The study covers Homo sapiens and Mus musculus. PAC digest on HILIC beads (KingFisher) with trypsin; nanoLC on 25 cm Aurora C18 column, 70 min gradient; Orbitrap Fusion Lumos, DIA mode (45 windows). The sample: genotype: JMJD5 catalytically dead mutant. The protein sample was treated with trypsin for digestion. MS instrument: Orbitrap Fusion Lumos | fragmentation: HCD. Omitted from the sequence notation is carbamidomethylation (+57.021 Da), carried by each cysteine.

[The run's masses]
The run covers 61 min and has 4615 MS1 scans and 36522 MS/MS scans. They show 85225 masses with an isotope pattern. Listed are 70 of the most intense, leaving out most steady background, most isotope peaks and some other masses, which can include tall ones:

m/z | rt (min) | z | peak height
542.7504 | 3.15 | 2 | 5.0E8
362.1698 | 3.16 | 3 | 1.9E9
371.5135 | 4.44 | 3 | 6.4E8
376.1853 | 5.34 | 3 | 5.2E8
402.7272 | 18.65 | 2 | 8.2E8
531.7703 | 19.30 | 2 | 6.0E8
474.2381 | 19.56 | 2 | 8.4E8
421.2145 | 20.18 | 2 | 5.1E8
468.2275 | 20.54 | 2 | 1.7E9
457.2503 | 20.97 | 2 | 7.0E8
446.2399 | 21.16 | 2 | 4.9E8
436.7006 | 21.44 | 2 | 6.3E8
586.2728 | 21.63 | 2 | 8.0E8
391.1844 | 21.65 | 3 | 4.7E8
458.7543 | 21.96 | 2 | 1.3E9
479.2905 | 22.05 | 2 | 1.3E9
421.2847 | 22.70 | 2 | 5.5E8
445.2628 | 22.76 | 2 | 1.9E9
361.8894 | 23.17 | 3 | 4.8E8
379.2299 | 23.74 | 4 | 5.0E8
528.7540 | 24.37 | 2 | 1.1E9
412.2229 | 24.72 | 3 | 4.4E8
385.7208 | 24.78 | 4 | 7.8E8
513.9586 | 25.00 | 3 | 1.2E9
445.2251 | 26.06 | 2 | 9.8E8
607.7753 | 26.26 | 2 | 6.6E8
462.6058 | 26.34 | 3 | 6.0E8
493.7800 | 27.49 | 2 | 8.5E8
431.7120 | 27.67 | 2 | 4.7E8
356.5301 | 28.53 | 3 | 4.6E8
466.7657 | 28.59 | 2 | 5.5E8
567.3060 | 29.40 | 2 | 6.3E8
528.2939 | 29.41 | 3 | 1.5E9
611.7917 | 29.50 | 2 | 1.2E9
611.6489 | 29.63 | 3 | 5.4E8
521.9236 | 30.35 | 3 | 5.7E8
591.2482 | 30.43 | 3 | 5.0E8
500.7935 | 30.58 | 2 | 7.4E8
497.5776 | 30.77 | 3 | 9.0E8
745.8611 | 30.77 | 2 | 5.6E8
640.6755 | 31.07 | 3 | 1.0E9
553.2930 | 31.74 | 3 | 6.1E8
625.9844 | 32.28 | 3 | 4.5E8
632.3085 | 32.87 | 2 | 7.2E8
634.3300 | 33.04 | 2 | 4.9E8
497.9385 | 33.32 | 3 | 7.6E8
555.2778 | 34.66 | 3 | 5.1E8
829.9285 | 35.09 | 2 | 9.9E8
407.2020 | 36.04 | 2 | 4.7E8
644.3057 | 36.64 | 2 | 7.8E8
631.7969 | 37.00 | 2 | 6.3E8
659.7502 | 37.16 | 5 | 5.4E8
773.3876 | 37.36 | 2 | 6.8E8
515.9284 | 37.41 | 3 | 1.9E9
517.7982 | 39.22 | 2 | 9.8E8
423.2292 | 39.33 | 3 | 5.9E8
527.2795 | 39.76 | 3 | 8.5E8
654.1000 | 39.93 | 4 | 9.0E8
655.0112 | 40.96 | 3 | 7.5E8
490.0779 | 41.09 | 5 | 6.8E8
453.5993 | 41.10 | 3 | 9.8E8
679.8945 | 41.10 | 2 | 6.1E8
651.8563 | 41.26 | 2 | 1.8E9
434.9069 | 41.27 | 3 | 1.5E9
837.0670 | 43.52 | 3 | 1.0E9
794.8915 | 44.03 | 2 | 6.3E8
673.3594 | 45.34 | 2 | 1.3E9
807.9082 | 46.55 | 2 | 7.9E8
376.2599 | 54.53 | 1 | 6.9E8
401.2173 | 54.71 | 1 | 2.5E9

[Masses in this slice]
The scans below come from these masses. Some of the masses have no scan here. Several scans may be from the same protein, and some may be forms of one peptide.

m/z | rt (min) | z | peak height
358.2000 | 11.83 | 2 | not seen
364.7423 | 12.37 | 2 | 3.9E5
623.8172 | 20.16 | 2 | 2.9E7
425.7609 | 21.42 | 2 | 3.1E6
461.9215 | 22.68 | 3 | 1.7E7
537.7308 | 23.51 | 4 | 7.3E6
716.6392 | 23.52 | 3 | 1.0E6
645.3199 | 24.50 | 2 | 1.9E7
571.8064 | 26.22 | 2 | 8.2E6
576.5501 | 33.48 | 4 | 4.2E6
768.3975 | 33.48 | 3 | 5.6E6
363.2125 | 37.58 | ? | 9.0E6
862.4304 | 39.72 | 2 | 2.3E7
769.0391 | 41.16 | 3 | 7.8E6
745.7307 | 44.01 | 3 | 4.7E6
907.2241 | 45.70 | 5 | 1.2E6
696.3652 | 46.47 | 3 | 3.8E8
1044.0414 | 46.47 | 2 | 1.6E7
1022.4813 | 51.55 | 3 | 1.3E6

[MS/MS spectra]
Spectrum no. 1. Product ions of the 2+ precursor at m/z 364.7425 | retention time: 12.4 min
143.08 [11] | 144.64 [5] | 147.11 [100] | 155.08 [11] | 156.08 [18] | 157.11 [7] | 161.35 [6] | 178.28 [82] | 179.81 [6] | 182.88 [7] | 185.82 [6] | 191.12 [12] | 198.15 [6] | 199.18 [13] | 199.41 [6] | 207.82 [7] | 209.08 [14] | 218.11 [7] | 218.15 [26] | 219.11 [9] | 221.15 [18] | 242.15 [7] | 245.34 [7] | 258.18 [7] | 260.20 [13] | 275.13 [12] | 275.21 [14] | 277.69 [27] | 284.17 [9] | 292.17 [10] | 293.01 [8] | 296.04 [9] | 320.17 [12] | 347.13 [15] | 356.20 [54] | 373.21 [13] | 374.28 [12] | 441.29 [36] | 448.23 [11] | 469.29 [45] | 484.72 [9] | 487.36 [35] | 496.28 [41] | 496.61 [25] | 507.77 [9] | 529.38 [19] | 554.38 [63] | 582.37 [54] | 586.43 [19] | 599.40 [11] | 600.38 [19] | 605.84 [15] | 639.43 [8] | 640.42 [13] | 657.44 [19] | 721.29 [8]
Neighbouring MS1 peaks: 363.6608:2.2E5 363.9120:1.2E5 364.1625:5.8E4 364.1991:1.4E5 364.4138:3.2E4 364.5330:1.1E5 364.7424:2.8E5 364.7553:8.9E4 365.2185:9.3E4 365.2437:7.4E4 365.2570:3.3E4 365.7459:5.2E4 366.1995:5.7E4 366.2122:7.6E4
Ions assigned:
b2	143.08
y1	147.11
y2	260.20
b4	356.20
a5	441.29
b5	469.29
y4	529.38
a6	554.38
b6	582.37
y6-NH3	640.42
y6	657.44
Matches: {"AAGRLIK": "85%", "something else": "15%"}
From: Isoform 2 of Testis development-related protein (TDRP, Q86YL5-2)

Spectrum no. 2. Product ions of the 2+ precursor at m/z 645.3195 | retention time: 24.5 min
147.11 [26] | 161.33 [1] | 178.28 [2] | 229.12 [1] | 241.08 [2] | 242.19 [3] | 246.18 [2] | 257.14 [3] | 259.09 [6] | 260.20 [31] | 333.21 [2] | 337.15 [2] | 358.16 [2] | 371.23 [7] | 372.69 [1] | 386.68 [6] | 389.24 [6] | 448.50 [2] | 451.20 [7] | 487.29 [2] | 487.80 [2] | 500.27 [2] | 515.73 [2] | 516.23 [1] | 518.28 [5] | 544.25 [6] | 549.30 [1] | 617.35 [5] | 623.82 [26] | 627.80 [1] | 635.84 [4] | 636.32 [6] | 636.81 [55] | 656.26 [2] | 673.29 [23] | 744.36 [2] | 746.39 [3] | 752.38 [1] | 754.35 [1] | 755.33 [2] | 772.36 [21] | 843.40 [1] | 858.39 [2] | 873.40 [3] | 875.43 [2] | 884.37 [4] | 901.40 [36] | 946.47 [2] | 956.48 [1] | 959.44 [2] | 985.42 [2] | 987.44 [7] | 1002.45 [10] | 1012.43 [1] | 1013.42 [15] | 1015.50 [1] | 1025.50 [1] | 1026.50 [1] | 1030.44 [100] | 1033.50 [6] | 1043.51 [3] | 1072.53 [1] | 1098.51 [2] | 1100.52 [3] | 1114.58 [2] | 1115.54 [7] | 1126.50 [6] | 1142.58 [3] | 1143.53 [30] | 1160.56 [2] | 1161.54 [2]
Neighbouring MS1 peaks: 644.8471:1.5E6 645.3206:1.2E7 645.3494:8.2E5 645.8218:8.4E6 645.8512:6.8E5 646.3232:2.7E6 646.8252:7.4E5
Ions assigned:
y1	147.11
internal EV	229.12
internal EE-H2O	241.08
y2-H2O	242.19
b2	257.14
internal EE	259.09
y2	260.20
b6++	337.15
internal EEV	358.16
y3-H2O	371.23
b7++	386.68
y3	389.24
b8++	451.20
y4-H2O	500.27
b9++	515.73
y4	518.28
b5	544.25
y5	617.35
precursor-H2O++	636.32
precursor-NH3++	636.81
b6-NH3	656.26
b6	673.29
a7	744.36
y6	746.39
b7-H2O	754.35
b7-NH3	755.33
b7	772.36
a8	873.40
y7	875.43
b8-NH3	884.37
b8	901.40
y8	946.47
a9	1002.45
b9-H2O	1012.43
b9-NH3	1013.42
y9-H2O	1015.50
b9	1030.44
y9	1033.50
a10	1115.54
b10-NH3	1126.50
b10	1143.53
Matches: {"(+43.01)-GRSAEEVEEIK": "85%", "something else": "15%"}
From: Peptidyl-prolyl cis-trans isomerase-like 4 (PPIL4, Q8WUA2)

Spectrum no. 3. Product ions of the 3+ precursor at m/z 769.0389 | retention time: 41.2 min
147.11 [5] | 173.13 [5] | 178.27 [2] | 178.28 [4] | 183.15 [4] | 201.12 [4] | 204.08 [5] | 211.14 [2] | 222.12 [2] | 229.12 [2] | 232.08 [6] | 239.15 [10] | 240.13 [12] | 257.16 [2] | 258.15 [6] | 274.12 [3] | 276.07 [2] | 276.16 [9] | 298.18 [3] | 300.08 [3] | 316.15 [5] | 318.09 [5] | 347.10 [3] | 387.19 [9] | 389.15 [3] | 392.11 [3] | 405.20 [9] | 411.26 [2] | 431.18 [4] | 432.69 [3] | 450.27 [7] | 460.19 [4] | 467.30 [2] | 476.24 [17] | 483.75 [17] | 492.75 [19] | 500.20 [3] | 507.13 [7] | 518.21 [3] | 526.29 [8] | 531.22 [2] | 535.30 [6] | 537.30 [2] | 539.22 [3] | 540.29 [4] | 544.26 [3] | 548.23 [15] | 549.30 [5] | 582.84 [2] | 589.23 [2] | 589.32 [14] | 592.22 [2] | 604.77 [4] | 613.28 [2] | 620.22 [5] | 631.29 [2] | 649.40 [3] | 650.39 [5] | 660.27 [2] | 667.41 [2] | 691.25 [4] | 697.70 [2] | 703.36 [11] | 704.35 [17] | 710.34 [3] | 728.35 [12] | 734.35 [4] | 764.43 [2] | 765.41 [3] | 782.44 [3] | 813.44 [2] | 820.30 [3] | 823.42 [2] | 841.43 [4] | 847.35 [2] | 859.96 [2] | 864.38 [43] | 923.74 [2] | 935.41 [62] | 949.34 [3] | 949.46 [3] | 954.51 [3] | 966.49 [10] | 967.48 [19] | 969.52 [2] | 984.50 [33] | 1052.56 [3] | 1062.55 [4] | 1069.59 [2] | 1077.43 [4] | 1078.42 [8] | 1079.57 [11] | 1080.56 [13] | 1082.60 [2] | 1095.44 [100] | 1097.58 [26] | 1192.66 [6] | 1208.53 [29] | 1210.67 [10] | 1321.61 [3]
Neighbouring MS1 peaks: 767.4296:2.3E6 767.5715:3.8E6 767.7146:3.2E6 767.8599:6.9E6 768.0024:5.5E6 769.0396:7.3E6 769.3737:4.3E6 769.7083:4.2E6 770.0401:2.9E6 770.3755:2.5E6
Ions assigned:
y1	147.11
internal IS-CO	173.13
internal PI-CO	183.15
internal IS	201.12
internal CA-CO	204.08
internal PI	211.14
internal ID	229.12
internal CA	232.08
b2-H2O	239.15
b2-NH3	240.13
b2	257.16
y2-H2O	258.15
internal LC	274.12
internal CD	276.07
y2	276.16
internal PIS	298.18
internal DSD-H2O	300.08
internal SID	316.15
internal DSD	318.09
internal ACD	347.10
y3-H2O	387.19
internal CDL	389.15
internal CAC	392.11
y3	405.20
internal PISI	411.26
internal IDSD	431.18
y7++	432.69
b4-NH3	450.27
internal ACDL	460.19
b4	467.30
y4	476.24
b9-H2O++	483.75
b9++	492.75
internal CACD	507.13
internal PISID	526.29
b5-NH3	537.30
y9-H2O++	539.22
b10-H2O++	540.29
y9++	548.23
b10++	549.30
y5	589.32
y10++	604.77
b6-H2O	649.40
b6-NH3	650.39
b6	667.41
y6	704.35
b7-H2O	764.43
b7-NH3	765.41
b7	782.44
y7-NH3	847.35
y7	864.38
y8	935.41
b9-H2O	966.49
b9-NH3	967.48
b9	984.50
a10	1069.59
y9-H2O	1077.43
y9-NH3	1078.42
b10-H2O	1079.57
b10-NH3	1080.56
y9	1095.44
b10	1097.58
b11-H2O	1192.66
y10	1208.53
b11	1210.67
y11	1321.61
Matches: {"QKPISIDSDLLCACDLAEEK": "99%"}
From: Target of rapamycin complex 2 subunit MAPKAP1 (MAPKAP1, Q9BPZ7)

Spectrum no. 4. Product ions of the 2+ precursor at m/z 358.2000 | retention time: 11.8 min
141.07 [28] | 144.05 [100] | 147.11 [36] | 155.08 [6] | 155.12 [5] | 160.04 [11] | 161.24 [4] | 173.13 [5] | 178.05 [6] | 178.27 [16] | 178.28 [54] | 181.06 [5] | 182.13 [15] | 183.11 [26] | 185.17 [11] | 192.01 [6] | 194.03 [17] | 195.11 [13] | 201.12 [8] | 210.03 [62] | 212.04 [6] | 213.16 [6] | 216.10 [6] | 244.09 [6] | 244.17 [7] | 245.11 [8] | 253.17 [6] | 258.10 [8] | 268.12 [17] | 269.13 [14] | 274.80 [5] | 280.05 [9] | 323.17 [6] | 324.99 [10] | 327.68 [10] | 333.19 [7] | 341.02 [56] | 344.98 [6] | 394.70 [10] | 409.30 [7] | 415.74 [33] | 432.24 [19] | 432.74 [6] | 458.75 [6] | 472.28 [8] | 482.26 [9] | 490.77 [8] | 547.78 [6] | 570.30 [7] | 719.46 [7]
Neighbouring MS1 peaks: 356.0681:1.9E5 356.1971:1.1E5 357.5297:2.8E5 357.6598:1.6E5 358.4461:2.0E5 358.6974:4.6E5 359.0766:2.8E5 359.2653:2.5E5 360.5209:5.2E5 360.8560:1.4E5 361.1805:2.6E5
Ions assigned: -
Matches: no reliable match

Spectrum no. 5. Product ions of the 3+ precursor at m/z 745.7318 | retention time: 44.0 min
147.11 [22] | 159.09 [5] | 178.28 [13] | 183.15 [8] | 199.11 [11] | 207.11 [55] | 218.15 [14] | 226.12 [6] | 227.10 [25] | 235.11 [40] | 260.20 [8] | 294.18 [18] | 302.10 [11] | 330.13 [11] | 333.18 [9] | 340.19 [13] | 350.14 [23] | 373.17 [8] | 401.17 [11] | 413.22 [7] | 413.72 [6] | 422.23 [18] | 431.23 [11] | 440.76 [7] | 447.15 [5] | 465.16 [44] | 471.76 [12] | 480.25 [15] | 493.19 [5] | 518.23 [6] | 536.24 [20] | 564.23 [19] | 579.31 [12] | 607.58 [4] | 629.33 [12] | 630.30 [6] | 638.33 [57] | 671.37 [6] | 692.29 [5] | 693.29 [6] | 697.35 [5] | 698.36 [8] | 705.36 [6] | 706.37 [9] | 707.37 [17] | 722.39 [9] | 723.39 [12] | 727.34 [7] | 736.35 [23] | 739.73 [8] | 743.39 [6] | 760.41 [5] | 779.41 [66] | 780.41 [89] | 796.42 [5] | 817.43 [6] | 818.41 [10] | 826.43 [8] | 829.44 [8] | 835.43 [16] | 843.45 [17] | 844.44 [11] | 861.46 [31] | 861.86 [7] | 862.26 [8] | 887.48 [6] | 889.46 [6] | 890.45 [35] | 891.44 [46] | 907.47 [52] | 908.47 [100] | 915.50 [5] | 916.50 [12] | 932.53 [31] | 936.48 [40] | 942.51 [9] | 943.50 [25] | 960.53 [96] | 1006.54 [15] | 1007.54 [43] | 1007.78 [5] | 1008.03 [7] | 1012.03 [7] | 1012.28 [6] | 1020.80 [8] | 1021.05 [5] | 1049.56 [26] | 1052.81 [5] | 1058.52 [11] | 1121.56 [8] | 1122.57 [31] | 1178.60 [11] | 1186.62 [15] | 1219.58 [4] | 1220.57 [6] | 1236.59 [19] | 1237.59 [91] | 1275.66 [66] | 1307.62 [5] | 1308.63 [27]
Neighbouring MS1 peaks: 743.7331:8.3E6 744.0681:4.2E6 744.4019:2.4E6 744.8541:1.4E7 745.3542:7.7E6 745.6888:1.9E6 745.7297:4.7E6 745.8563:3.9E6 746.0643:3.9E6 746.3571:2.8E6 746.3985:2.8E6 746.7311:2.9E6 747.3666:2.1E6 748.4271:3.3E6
Ions assigned:
y1	147.11
y2	218.15
y3	333.18
internal PEL	340.19
b7-H2O++	422.23
b7++	431.23
b8-H2O++	471.76
y4	480.25
y5	579.31
y11-H2O++	629.33
b5-NH3	630.30
y11++	638.33
internal PELTQQ	697.35
y6	707.37
precursor-H2O+++	739.73
b6-NH3	743.39
b6	760.41
y7-NH3	818.41
y7	835.43
b7-H2O	843.45
b7-NH3	844.44
b7	861.46
a8	932.53
y8	936.48
b8-H2O	942.51
b8-NH3	943.50
b8	960.53
y9	1049.56
y10	1178.60
b10	1186.62
y11	1275.66
Matches: {"QQYRALTVPELTQQVFDAK": "99%"}
From: Tubulin beta chain (TUBB, P07437)

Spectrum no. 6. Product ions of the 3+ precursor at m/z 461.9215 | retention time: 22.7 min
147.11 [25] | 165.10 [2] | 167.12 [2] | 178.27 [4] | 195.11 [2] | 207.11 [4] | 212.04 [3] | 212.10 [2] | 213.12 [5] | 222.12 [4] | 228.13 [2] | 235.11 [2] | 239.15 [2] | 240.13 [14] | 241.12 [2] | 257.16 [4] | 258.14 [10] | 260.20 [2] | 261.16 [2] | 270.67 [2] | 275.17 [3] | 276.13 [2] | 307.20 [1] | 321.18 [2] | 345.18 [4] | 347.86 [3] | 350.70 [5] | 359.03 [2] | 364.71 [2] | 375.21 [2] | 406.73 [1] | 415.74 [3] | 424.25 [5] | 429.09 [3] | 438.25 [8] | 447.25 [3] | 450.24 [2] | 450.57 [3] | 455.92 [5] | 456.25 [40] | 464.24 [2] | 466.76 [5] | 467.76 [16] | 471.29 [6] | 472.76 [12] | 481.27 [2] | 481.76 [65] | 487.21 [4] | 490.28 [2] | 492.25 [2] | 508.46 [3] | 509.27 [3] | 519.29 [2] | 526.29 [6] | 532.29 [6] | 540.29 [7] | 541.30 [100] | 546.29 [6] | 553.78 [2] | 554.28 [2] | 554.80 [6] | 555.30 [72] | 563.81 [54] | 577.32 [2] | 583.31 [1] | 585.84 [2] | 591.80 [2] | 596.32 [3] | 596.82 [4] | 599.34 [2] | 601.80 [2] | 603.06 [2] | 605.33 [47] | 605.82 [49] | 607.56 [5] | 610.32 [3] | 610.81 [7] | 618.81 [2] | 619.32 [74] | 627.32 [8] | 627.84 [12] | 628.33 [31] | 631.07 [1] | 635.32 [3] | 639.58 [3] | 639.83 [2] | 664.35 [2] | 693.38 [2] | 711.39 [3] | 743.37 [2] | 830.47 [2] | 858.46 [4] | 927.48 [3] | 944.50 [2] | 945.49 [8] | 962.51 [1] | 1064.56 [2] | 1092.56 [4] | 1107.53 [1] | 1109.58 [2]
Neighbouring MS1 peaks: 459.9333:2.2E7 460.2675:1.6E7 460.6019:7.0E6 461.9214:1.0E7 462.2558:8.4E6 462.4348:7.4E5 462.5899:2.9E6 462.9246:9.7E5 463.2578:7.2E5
Ions assigned:
y1	147.11
internal SF-CO	207.11
b2	228.13
internal SF	235.11
y2-H2O	257.16
y2-NH3	258.14
b4++	270.67
y2	275.17
internal FQ	276.13
b6++	364.71
b7++	438.25
precursor-H2O+++	455.92
precursor-NH3+++	456.25
b8-H2O++	472.76
b8++	481.76
y4-NH3	492.25
y4	509.27
b9-H2O++	546.29
b9++	555.30
b10-H2O++	610.32
b10-NH3++	610.81
b10++	619.32
y10-NH3++	627.32
b6-NH3	711.39
y6	743.37
b7-NH3	858.46
b8-H2O	944.50
b8-NH3	945.49
b8	962.51
b9-NH3	1092.56
b9	1109.58
Matches: {"LNRRTSFSFQK": "99%"}
From: Target of rapamycin complex 2 subunit MAPKAP1 (MAPKAP1, Q9BPZ7)

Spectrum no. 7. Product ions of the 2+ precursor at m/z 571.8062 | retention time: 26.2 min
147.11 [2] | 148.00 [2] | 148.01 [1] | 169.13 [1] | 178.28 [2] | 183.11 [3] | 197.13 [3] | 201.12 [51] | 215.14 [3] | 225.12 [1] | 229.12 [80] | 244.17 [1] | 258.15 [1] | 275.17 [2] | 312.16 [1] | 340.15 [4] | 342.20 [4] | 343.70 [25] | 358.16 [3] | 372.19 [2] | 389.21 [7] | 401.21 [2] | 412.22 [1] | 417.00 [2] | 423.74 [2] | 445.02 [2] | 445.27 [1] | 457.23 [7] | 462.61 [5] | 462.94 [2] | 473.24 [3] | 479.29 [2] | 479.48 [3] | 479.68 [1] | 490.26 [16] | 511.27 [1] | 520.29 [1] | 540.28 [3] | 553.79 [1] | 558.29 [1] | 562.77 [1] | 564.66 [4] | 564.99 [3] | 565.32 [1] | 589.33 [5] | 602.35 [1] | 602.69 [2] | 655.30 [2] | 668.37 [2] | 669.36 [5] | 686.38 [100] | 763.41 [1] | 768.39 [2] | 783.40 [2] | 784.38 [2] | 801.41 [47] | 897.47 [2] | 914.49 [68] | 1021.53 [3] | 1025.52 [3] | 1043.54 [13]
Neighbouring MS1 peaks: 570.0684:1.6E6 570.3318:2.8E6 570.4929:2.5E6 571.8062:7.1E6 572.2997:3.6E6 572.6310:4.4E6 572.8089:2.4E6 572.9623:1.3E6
Ions assigned:
y1	147.11
internal PV-CO	169.13
internal PV	197.13
a2	201.12
b2	229.12
y2-NH3	258.15
y2	275.17
internal DPV	312.16
internal EID-H2O	340.15
b3	342.20
y6++	343.70
internal EID	358.16
y3-NH3	372.19
y3	389.21
y7++	401.21
internal PVTN	412.22
b4	457.23
y4-NH3	473.24
y4	490.26
internal PVTNQ	540.28
y5	589.33
y6-H2O	668.37
y6-NH3	669.36
y6	686.38
y7-H2O	783.40
y7-NH3	784.38
y7	801.41
y8-NH3	897.47
y8	914.49
y9-H2O	1025.52
y9	1043.54
Matches: {"VEIDPVTNQK": "99%"}
From: Target of rapamycin complex 2 subunit MAPKAP1 (MAPKAP1, Q9BPZ7)

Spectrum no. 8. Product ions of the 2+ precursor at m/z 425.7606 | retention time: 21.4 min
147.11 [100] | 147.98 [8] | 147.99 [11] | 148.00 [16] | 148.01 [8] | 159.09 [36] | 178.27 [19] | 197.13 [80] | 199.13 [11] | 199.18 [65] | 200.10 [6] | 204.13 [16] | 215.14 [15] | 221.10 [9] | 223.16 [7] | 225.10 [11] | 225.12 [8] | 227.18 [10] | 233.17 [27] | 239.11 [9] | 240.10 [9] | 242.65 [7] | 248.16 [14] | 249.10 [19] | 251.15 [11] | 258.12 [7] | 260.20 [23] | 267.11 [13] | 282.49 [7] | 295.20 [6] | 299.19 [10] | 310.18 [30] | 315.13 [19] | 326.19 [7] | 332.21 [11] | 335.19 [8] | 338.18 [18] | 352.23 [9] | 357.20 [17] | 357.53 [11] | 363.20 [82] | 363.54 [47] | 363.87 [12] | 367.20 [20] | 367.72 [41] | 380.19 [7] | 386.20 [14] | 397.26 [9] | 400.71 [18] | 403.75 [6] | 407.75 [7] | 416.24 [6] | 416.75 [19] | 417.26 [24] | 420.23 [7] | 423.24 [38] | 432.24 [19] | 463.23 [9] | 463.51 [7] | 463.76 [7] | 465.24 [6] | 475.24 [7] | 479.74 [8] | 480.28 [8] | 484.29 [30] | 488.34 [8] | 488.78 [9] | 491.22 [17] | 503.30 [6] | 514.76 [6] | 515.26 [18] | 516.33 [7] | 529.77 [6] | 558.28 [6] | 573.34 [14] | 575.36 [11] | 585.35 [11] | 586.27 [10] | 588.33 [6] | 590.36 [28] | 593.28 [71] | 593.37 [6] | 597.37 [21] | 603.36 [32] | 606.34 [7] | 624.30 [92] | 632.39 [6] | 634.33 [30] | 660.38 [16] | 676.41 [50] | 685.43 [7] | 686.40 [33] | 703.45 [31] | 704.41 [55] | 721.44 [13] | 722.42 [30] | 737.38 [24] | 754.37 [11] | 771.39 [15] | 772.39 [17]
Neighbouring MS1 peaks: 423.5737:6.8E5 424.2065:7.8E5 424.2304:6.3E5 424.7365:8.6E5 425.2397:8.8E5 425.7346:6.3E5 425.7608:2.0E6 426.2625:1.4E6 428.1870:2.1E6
Ions assigned:
y1	147.11
a2	233.17
y2	248.16
y3	335.19
y6++	352.23
precursor-H2O++	416.75
b3	417.26
a4	488.34
b4	516.33
y5-NH3	573.34
a5	575.36
b5-H2O	585.35
y5	590.36
b5	603.36
a6	676.41
y6-H2O	685.43
b6-H2O	686.40
y6	703.45
b6	704.41
Matches: {"FLRVSTK": "99%"}
From: Multifunctional protein CAD (CAD, P27708)

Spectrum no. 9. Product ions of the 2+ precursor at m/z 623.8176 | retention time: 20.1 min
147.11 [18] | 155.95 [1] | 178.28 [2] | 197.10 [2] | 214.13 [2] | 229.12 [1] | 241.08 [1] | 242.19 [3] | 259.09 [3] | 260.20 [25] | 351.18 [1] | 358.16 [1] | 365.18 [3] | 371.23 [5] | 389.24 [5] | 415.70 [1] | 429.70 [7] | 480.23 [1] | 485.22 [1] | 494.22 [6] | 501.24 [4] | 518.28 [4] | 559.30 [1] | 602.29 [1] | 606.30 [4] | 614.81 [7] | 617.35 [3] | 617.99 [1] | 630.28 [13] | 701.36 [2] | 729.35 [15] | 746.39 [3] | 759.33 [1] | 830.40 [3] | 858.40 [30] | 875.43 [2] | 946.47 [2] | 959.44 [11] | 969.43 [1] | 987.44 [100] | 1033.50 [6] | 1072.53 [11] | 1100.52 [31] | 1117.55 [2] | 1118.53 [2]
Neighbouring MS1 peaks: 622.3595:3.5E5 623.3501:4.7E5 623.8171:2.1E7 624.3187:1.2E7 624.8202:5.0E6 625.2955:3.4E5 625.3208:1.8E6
Compared with scan 2, the neutral mass is about 43.00 Da lighter. Recurring here: that scan's y2, y3, y4, y5, y6, y7, y8 and y9. Moved by the same mass, divided by the ion's charge: scan 2's b2 to 214.13, b5 to 501.24, b6 to 630.28, b7 to 729.35, b7++ to 365.18.
Ions assigned:
y1	147.11
b2-NH3	197.10
b2	214.13
internal EV	229.12
internal EE-H2O	241.08
y2-H2O	242.19
internal EE	259.09
y2	260.20
internal EEV	358.16
b7++	365.18
y3-H2O	371.23
y3	389.24
b8++	429.70
b9-H2O++	485.22
b9++	494.22
b5	501.24
y4	518.28
a6	602.29
precursor-H2O++	614.81
y5	617.35
b6	630.28
a7	701.36
b7	729.35
y6	746.39
a8	830.40
b8	858.40
y7	875.43
y8	946.47
a9	959.44
b9-H2O	969.43
b9	987.44
y9	1033.50
a10	1072.53
b10	1100.52
Matches: {"GRSAEEVEEIK": "99%"}
From: Peptidyl-prolyl cis-trans isomerase-like 4 (PPIL4, Q8WUA2)

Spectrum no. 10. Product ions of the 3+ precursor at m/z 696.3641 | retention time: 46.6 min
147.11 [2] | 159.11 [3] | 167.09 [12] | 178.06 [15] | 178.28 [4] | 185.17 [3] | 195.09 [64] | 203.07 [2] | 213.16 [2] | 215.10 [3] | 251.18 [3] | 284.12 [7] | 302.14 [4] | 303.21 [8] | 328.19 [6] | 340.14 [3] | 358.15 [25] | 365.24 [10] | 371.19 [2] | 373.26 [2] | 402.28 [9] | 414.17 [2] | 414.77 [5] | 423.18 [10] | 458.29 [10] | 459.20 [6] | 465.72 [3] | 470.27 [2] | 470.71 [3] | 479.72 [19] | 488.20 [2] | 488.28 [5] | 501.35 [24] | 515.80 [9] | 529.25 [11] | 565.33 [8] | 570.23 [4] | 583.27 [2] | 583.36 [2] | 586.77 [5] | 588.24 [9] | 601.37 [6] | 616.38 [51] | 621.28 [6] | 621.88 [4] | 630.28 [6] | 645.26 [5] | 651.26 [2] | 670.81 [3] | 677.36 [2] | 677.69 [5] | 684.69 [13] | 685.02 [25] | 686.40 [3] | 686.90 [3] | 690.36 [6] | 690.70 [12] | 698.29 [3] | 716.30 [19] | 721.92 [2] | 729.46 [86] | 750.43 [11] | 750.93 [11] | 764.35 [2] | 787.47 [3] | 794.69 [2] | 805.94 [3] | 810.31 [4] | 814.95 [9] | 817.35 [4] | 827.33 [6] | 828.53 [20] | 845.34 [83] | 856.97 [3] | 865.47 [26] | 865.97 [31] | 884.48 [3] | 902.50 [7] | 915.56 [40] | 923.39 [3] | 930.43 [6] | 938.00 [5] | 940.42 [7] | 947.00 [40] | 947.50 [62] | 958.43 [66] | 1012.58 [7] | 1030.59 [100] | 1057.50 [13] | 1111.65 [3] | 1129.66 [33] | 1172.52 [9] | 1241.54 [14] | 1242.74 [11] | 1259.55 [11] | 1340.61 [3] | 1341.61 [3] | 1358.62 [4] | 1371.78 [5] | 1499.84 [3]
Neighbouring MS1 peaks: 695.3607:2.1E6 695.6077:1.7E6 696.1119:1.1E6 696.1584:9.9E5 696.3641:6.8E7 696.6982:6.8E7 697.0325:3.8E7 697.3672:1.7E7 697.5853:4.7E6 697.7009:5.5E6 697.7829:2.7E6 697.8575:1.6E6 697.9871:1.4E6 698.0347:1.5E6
Ions assigned:
y1	147.11
a2	167.09
internal LV-CO	185.17
b2	195.09
internal DS	203.07
internal LV	213.16
internal VD	215.10
y4++	251.18
internal VDS-H2O	284.12
internal VDS	302.14
y2	303.21
internal LVD	328.19
b3-H2O	340.14
b3	358.15
y6++	365.24
internal GAEL	371.19
y3	402.28
b8-H2O++	414.17
y7++	414.77
b8++	423.18
y8++	458.29
b4	459.20
b9-H2O++	470.71
b9++	479.72
y4	501.35
y9++	515.80
b10++	529.25
y10++	565.33
b5-H2O	570.23
b11++	586.77
b5	588.24
y5	616.38
b12-H2O++	621.28
y11++	621.88
b12++	630.28
b6	645.26
b13-H2O++	670.81
y18+++	677.36
y18+++ iso1	677.69
y12++	686.40
y12++ iso1	686.90
precursor-H2O+++	690.36
precursor-NH3+++	690.70
b7-H2O	698.29
b7	716.30
y13++	721.92
y6	729.46
y14++	750.43
y14++ iso1	750.93
y15-H2O++	805.94
y15++	814.95
a8	817.35
b8-H2O	827.33
y7	828.53
b8	845.34
y16++	865.47
y16++ iso1	865.97
y8	915.56
a9	930.43
y17-H2O++	938.00
b9-H2O	940.42
y17++	947.00
y17++ iso1	947.50
b9	958.43
y9-H2O	1012.58
y9	1030.59
b10	1057.50
y10-H2O	1111.65
y10	1129.66
b11	1172.52
b12-H2O	1241.54
y11	1242.74
b12	1259.55
b13-H2O	1340.61
b13-H2O iso1	1341.61
b13	1358.62
y12	1371.78
y14	1499.84
Matches: {"GHYTEGAELVDSVLDVVRK": "99%"}
From: Tubulin beta chain (TUBB, P07437) (or a close relative)

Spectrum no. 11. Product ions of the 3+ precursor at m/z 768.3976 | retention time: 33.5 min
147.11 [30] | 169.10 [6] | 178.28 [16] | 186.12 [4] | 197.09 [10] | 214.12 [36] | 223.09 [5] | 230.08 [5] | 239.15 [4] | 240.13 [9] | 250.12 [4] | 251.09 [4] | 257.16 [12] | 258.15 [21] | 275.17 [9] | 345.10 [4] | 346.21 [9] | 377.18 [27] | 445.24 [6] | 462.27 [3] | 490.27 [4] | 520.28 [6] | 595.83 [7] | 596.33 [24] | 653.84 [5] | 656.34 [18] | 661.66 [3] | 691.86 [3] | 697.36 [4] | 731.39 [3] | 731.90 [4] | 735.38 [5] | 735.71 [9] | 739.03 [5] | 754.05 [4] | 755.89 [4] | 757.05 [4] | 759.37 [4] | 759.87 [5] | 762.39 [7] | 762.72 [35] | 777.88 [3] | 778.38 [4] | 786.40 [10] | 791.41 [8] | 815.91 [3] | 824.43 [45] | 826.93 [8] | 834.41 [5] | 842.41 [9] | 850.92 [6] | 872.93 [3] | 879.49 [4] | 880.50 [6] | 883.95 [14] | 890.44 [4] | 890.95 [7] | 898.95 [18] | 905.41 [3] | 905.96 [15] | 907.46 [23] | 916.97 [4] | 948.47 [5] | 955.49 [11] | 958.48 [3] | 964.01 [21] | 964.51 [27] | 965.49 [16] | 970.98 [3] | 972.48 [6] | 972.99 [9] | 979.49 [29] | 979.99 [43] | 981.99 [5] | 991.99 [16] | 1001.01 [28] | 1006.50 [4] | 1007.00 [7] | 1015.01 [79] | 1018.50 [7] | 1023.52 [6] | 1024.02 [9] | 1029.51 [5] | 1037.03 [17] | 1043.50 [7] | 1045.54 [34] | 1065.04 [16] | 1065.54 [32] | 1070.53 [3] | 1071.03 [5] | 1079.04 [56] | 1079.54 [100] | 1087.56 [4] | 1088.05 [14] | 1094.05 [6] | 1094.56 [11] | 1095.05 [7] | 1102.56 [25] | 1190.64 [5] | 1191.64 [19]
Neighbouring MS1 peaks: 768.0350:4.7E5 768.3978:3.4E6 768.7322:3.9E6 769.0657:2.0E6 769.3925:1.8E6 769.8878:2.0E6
Ions assigned:
y1	147.11
a2	186.12
b2-NH3	197.09
b2	214.12
y2-H2O	257.16
y2-NH3	258.15
y2	275.17
y3	346.21
b3	377.18
a4	462.27
b4	490.27
y5	656.34
y18+++	697.36
b13++	731.39
b13++ iso1	731.90
y19+++	735.38
y19+++ iso1	735.71
precursor-H2O+++	762.39
precursor-NH3+++	762.72
y14-NH3++	777.88
y14-NH3++ iso1	778.38
y14++	786.40
b15-NH3++	815.91
b15++	824.43
y7	842.41
y15++	850.92
y16-NH3++	898.95
b16++	905.96
y16++	907.46
y17-NH3++	955.49
y17++	964.01
y17++ iso1	964.51
b17-NH3++	970.98
b17++	979.49
b17++ iso1	979.99
b18-NH3++	1006.50
b18-NH3++ iso1	1007.00
b18++	1015.01
y18-NH3++	1037.03
y18++	1045.54
b19-NH3++	1070.53
b19-NH3++ iso1	1071.03
b19++	1079.04
b19++ iso1	1079.54
y19-NH3++	1094.05
y19++	1102.56
Matches: {"VNYILESRASTARADYFAQK": "99%"}
From: Target of rapamycin complex 2 subunit MAPKAP1 (MAPKAP1, Q9BPZ7)

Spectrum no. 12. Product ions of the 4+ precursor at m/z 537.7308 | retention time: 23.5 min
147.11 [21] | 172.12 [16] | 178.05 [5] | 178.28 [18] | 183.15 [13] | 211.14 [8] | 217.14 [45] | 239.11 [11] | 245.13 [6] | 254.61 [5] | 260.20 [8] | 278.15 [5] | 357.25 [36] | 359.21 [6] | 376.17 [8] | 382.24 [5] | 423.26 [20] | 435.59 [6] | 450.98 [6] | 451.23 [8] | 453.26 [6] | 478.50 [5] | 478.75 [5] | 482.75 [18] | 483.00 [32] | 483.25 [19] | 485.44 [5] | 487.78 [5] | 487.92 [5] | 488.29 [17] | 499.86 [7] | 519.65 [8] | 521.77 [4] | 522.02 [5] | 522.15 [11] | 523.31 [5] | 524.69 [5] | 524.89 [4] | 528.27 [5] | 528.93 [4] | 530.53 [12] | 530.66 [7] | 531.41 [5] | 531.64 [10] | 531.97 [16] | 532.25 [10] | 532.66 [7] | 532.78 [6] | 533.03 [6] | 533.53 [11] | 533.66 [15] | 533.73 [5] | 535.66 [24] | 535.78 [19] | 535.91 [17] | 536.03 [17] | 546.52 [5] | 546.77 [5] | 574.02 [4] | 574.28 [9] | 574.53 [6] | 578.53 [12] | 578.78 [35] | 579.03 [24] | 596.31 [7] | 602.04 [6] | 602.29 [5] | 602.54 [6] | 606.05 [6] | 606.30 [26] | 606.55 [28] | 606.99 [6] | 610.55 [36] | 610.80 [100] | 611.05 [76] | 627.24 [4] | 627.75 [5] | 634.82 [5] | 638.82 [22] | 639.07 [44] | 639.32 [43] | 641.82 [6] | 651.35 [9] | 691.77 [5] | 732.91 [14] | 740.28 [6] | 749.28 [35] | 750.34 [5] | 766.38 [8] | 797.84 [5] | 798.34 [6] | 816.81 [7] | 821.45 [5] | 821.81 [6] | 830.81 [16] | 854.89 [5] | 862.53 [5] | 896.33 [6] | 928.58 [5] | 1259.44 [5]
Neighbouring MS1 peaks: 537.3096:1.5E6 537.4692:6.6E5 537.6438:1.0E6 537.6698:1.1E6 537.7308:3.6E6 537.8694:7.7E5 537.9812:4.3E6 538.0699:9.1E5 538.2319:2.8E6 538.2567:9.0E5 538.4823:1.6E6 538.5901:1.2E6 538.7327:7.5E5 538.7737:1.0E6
Ions assigned:
y1	147.11
b2	239.11
y2	260.20
y3	357.25
b3	376.17
y4	488.29
b12+++	499.86
b10++	627.24
b10++ iso1	627.75
y5	651.35
b11++	691.77
b12-H2O++	740.28
b12++	749.28
y6	766.38
y13-H2O++	797.84
y13-NH3++	798.34
b13-H2O++	821.81
b13++	830.81
b14++	896.33
Matches: {"THHCSEEKEDEDYMPIK": "99%"}
From: Peptidyl-prolyl cis-trans isomerase-like 4 (PPIL4, Q8WUA2)

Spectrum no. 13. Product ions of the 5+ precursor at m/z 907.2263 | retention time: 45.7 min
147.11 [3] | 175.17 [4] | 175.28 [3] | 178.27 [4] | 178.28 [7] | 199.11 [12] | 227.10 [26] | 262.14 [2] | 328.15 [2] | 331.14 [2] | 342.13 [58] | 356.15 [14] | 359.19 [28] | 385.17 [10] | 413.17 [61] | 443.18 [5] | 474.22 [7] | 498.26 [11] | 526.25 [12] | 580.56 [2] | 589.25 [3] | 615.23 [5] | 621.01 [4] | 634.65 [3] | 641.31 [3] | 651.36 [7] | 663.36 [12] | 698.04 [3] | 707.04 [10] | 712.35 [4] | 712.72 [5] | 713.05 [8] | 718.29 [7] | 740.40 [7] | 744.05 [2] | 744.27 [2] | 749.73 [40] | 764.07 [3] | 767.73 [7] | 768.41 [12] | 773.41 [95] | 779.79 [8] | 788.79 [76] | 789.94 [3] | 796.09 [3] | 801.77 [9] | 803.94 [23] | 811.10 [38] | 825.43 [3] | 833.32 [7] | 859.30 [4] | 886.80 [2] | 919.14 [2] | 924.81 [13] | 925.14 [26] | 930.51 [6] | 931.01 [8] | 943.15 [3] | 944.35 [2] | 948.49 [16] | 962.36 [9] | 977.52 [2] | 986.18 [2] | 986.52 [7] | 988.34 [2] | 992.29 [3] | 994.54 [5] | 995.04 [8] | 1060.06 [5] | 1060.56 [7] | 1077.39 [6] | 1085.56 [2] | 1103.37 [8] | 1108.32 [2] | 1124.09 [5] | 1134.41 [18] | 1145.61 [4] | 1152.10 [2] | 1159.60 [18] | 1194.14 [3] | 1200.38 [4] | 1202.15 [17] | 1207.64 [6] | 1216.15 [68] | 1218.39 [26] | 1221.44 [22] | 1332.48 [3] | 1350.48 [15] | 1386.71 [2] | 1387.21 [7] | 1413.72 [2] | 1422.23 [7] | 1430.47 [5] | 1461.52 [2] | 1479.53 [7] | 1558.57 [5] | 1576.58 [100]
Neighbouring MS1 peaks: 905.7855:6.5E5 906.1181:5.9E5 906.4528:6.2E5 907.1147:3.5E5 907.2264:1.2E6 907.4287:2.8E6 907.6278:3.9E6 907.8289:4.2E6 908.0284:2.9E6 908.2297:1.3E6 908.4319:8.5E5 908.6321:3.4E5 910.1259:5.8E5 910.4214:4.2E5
Ions assigned:
y1	147.11
internal PE-CO	199.11
internal PE	227.10
y2	262.14
internal MQA	331.14
internal PED	342.13
internal PEE	356.15
y3	359.19
internal PEDA	413.17
internal PEES	443.18
y4	474.22
internal PEDAI	526.25
y5	589.25
internal PEESGD	615.23
internal PGVQMQ	641.31
b10++	651.36
b17+++	663.36
b18+++	707.04
y6	718.29
b19+++	749.73
b12++	768.41
b20+++	773.41
y14-H2O++	779.79
y14++	788.79
b13++	803.94
b21+++	811.10
y7	833.32
b24+++	924.81
b24+++ iso1	925.14
b16++	930.51
b16++ iso1	931.01
y8-H2O	944.35
b25+++	948.49
y8	962.36
b26+++	986.18
b26+++ iso1	986.52
b17++	994.54
b17++ iso1	995.04
b18++	1060.06
b18++ iso1	1060.56
y9	1077.39
b19++	1124.09
y10	1134.41
b20++	1159.60
b21-NH3++	1207.64
b21++	1216.15
y11	1221.44
y12-H2O	1332.48
y12	1350.48
b24++	1386.71
b24++ iso1	1387.21
b25-NH3++	1413.72
b25++	1422.23
y13-H2O	1461.52
y13	1479.53
y14-H2O	1558.57
y14	1576.58
Matches: {"QRLFENLRMLPHAPGVQMQAIPEDAIPEESGDEDEDDPDK": "99%"}
From: Histone deacetylase 1 (HDAC1, Q13547)

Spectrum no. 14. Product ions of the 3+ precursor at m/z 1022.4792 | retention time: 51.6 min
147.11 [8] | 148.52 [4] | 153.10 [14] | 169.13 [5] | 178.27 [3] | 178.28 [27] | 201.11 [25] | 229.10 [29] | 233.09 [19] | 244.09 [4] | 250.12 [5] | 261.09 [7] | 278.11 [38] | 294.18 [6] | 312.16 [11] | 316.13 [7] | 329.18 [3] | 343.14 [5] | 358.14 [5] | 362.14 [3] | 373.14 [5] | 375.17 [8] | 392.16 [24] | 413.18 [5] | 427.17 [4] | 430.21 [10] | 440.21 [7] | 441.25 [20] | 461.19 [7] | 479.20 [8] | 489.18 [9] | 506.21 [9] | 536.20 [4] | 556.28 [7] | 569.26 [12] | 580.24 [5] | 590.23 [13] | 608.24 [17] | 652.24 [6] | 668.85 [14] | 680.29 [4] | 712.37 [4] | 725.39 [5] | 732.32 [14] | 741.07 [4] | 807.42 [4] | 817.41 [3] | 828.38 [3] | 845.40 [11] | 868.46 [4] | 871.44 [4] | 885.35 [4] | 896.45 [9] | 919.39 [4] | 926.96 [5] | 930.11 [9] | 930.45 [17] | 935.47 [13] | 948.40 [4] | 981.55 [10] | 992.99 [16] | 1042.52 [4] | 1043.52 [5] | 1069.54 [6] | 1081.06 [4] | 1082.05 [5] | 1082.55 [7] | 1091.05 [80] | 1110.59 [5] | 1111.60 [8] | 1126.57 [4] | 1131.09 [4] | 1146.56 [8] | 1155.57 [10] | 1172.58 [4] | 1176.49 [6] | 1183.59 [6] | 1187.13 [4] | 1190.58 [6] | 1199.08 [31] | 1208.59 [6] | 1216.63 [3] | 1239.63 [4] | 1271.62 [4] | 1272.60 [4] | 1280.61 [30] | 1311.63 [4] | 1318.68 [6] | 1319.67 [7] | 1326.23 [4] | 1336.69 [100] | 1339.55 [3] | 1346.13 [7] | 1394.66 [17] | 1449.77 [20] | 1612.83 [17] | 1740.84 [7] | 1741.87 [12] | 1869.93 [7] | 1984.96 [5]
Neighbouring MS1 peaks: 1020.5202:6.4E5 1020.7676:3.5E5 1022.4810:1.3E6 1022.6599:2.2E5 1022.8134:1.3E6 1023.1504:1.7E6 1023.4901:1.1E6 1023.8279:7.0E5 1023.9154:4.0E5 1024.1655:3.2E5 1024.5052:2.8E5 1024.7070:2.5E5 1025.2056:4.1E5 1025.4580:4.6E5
Ions assigned:
y1	147.11
internal PM-CO	201.11
internal PM	229.10
internal DQ	244.09
a2	250.12
b2-NH3	261.09
b2	278.11
y2	294.18
internal PVD	312.16
internal NPM	343.14
b3-NH3	358.14
internal DQE	373.14
b3	375.17
internal PMY	392.16
internal PVDQ	440.21
y3	441.25
internal PMYS	479.20
b4-NH3	489.18
b4	506.21
internal DQEY	536.20
y4	556.28
internal PVDQE	569.26
internal PMYSE	608.24
b5-NH3	652.24
y11++	668.85
y6	712.37
y12++	725.39
internal PVDQEY	732.32
y7	868.46
y14++	871.44
b7	885.35
y15-NH3++	926.96
y23+++	930.11
y23+++ iso1	930.45
y15++	935.47
y8	981.55
y16++	992.99
y17++	1042.52
y18-H2O++	1082.05
y18-H2O++ iso1	1082.55
y18++	1091.05
y9	1110.59
y19-H2O++	1146.56
y19++	1155.57
y20-NH3++	1190.58
y20++	1199.08
y10	1239.63
y21-H2O++	1271.62
y21++	1280.61
y11-H2O	1318.68
y11-NH3	1319.67
y11	1336.69
y22++	1346.13
y23++	1394.66
y12	1449.77
y13	1612.83
y14	1741.87
y15	1869.93
y16	1984.96
Matches: {"YNPMYSEPVDQEYLPEELRGVDFFK": "99%"}
From: ATPase WRNIP1 (WRNIP1, Q96S55)

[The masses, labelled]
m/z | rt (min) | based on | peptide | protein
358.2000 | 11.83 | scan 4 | unlabelled | -
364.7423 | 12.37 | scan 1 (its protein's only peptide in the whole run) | AAGRLIK | TDRP (rests on one peptide)
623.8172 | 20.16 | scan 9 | GRSAEEVEEIK | PPIL4
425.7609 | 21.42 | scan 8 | FLRVSTK | CAD
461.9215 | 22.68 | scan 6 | LNRRTSFSFQK | MAPKAP1
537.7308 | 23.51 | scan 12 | THHCSEEKEDEDYMPIK | PPIL4
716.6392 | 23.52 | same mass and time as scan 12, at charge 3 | THHCSEEKEDEDYMPIK | PPIL4
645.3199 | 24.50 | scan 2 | (+43.01)-GRSAEEVEEIK | PPIL4
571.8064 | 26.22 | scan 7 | VEIDPVTNQK | MAPKAP1
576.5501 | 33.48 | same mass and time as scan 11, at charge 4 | VNYILESRASTARADYFAQK | MAPKAP1
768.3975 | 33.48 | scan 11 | VNYILESRASTARADYFAQK | MAPKAP1
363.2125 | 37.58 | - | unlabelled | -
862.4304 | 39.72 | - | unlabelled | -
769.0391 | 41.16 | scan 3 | QKPISIDSDLLCACDLAEEK | MAPKAP1
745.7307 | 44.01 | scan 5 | QQYRALTVPELTQQVFDAK | TUBB
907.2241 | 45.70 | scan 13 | QRLFENLRMLPHAPGVQMQAIPEDAIPEESGDEDEDDPDK | HDAC1
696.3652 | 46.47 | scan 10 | GHYTEGAELVDSVLDVVRK | TUBB (or a close relative)
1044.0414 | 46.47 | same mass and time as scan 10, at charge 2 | GHYTEGAELVDSVLDVVRK | TUBB (or a close relative)
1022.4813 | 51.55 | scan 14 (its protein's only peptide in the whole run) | YNPMYSEPVDQEYLPEELRGVDFFK | WRNIP1 (rests on one peptide)

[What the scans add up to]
- Scans 2, 9 and 12: 2 peptides of Peptidyl-prolyl cis-trans isomerase-like 4 (PPIL4, Q8WUA2). These scans cover residues 202-212 and 389-405 of its 492 residues.
- Scans 3, 6, 7 and 11: 4 peptides of Target of rapamycin complex 2 subunit MAPKAP1 (MAPKAP1, Q9BPZ7). These scans cover residues 409-418, 427-446, 482-501 and 505-515 of its 522 residues.
- Scans 5 and 10: 2 peptides of Tubulin beta chain (TUBB, P07437). These scans cover residues 104-122 and 279-297 of its 444 residues. 1 of the peptides could also come from a close relative.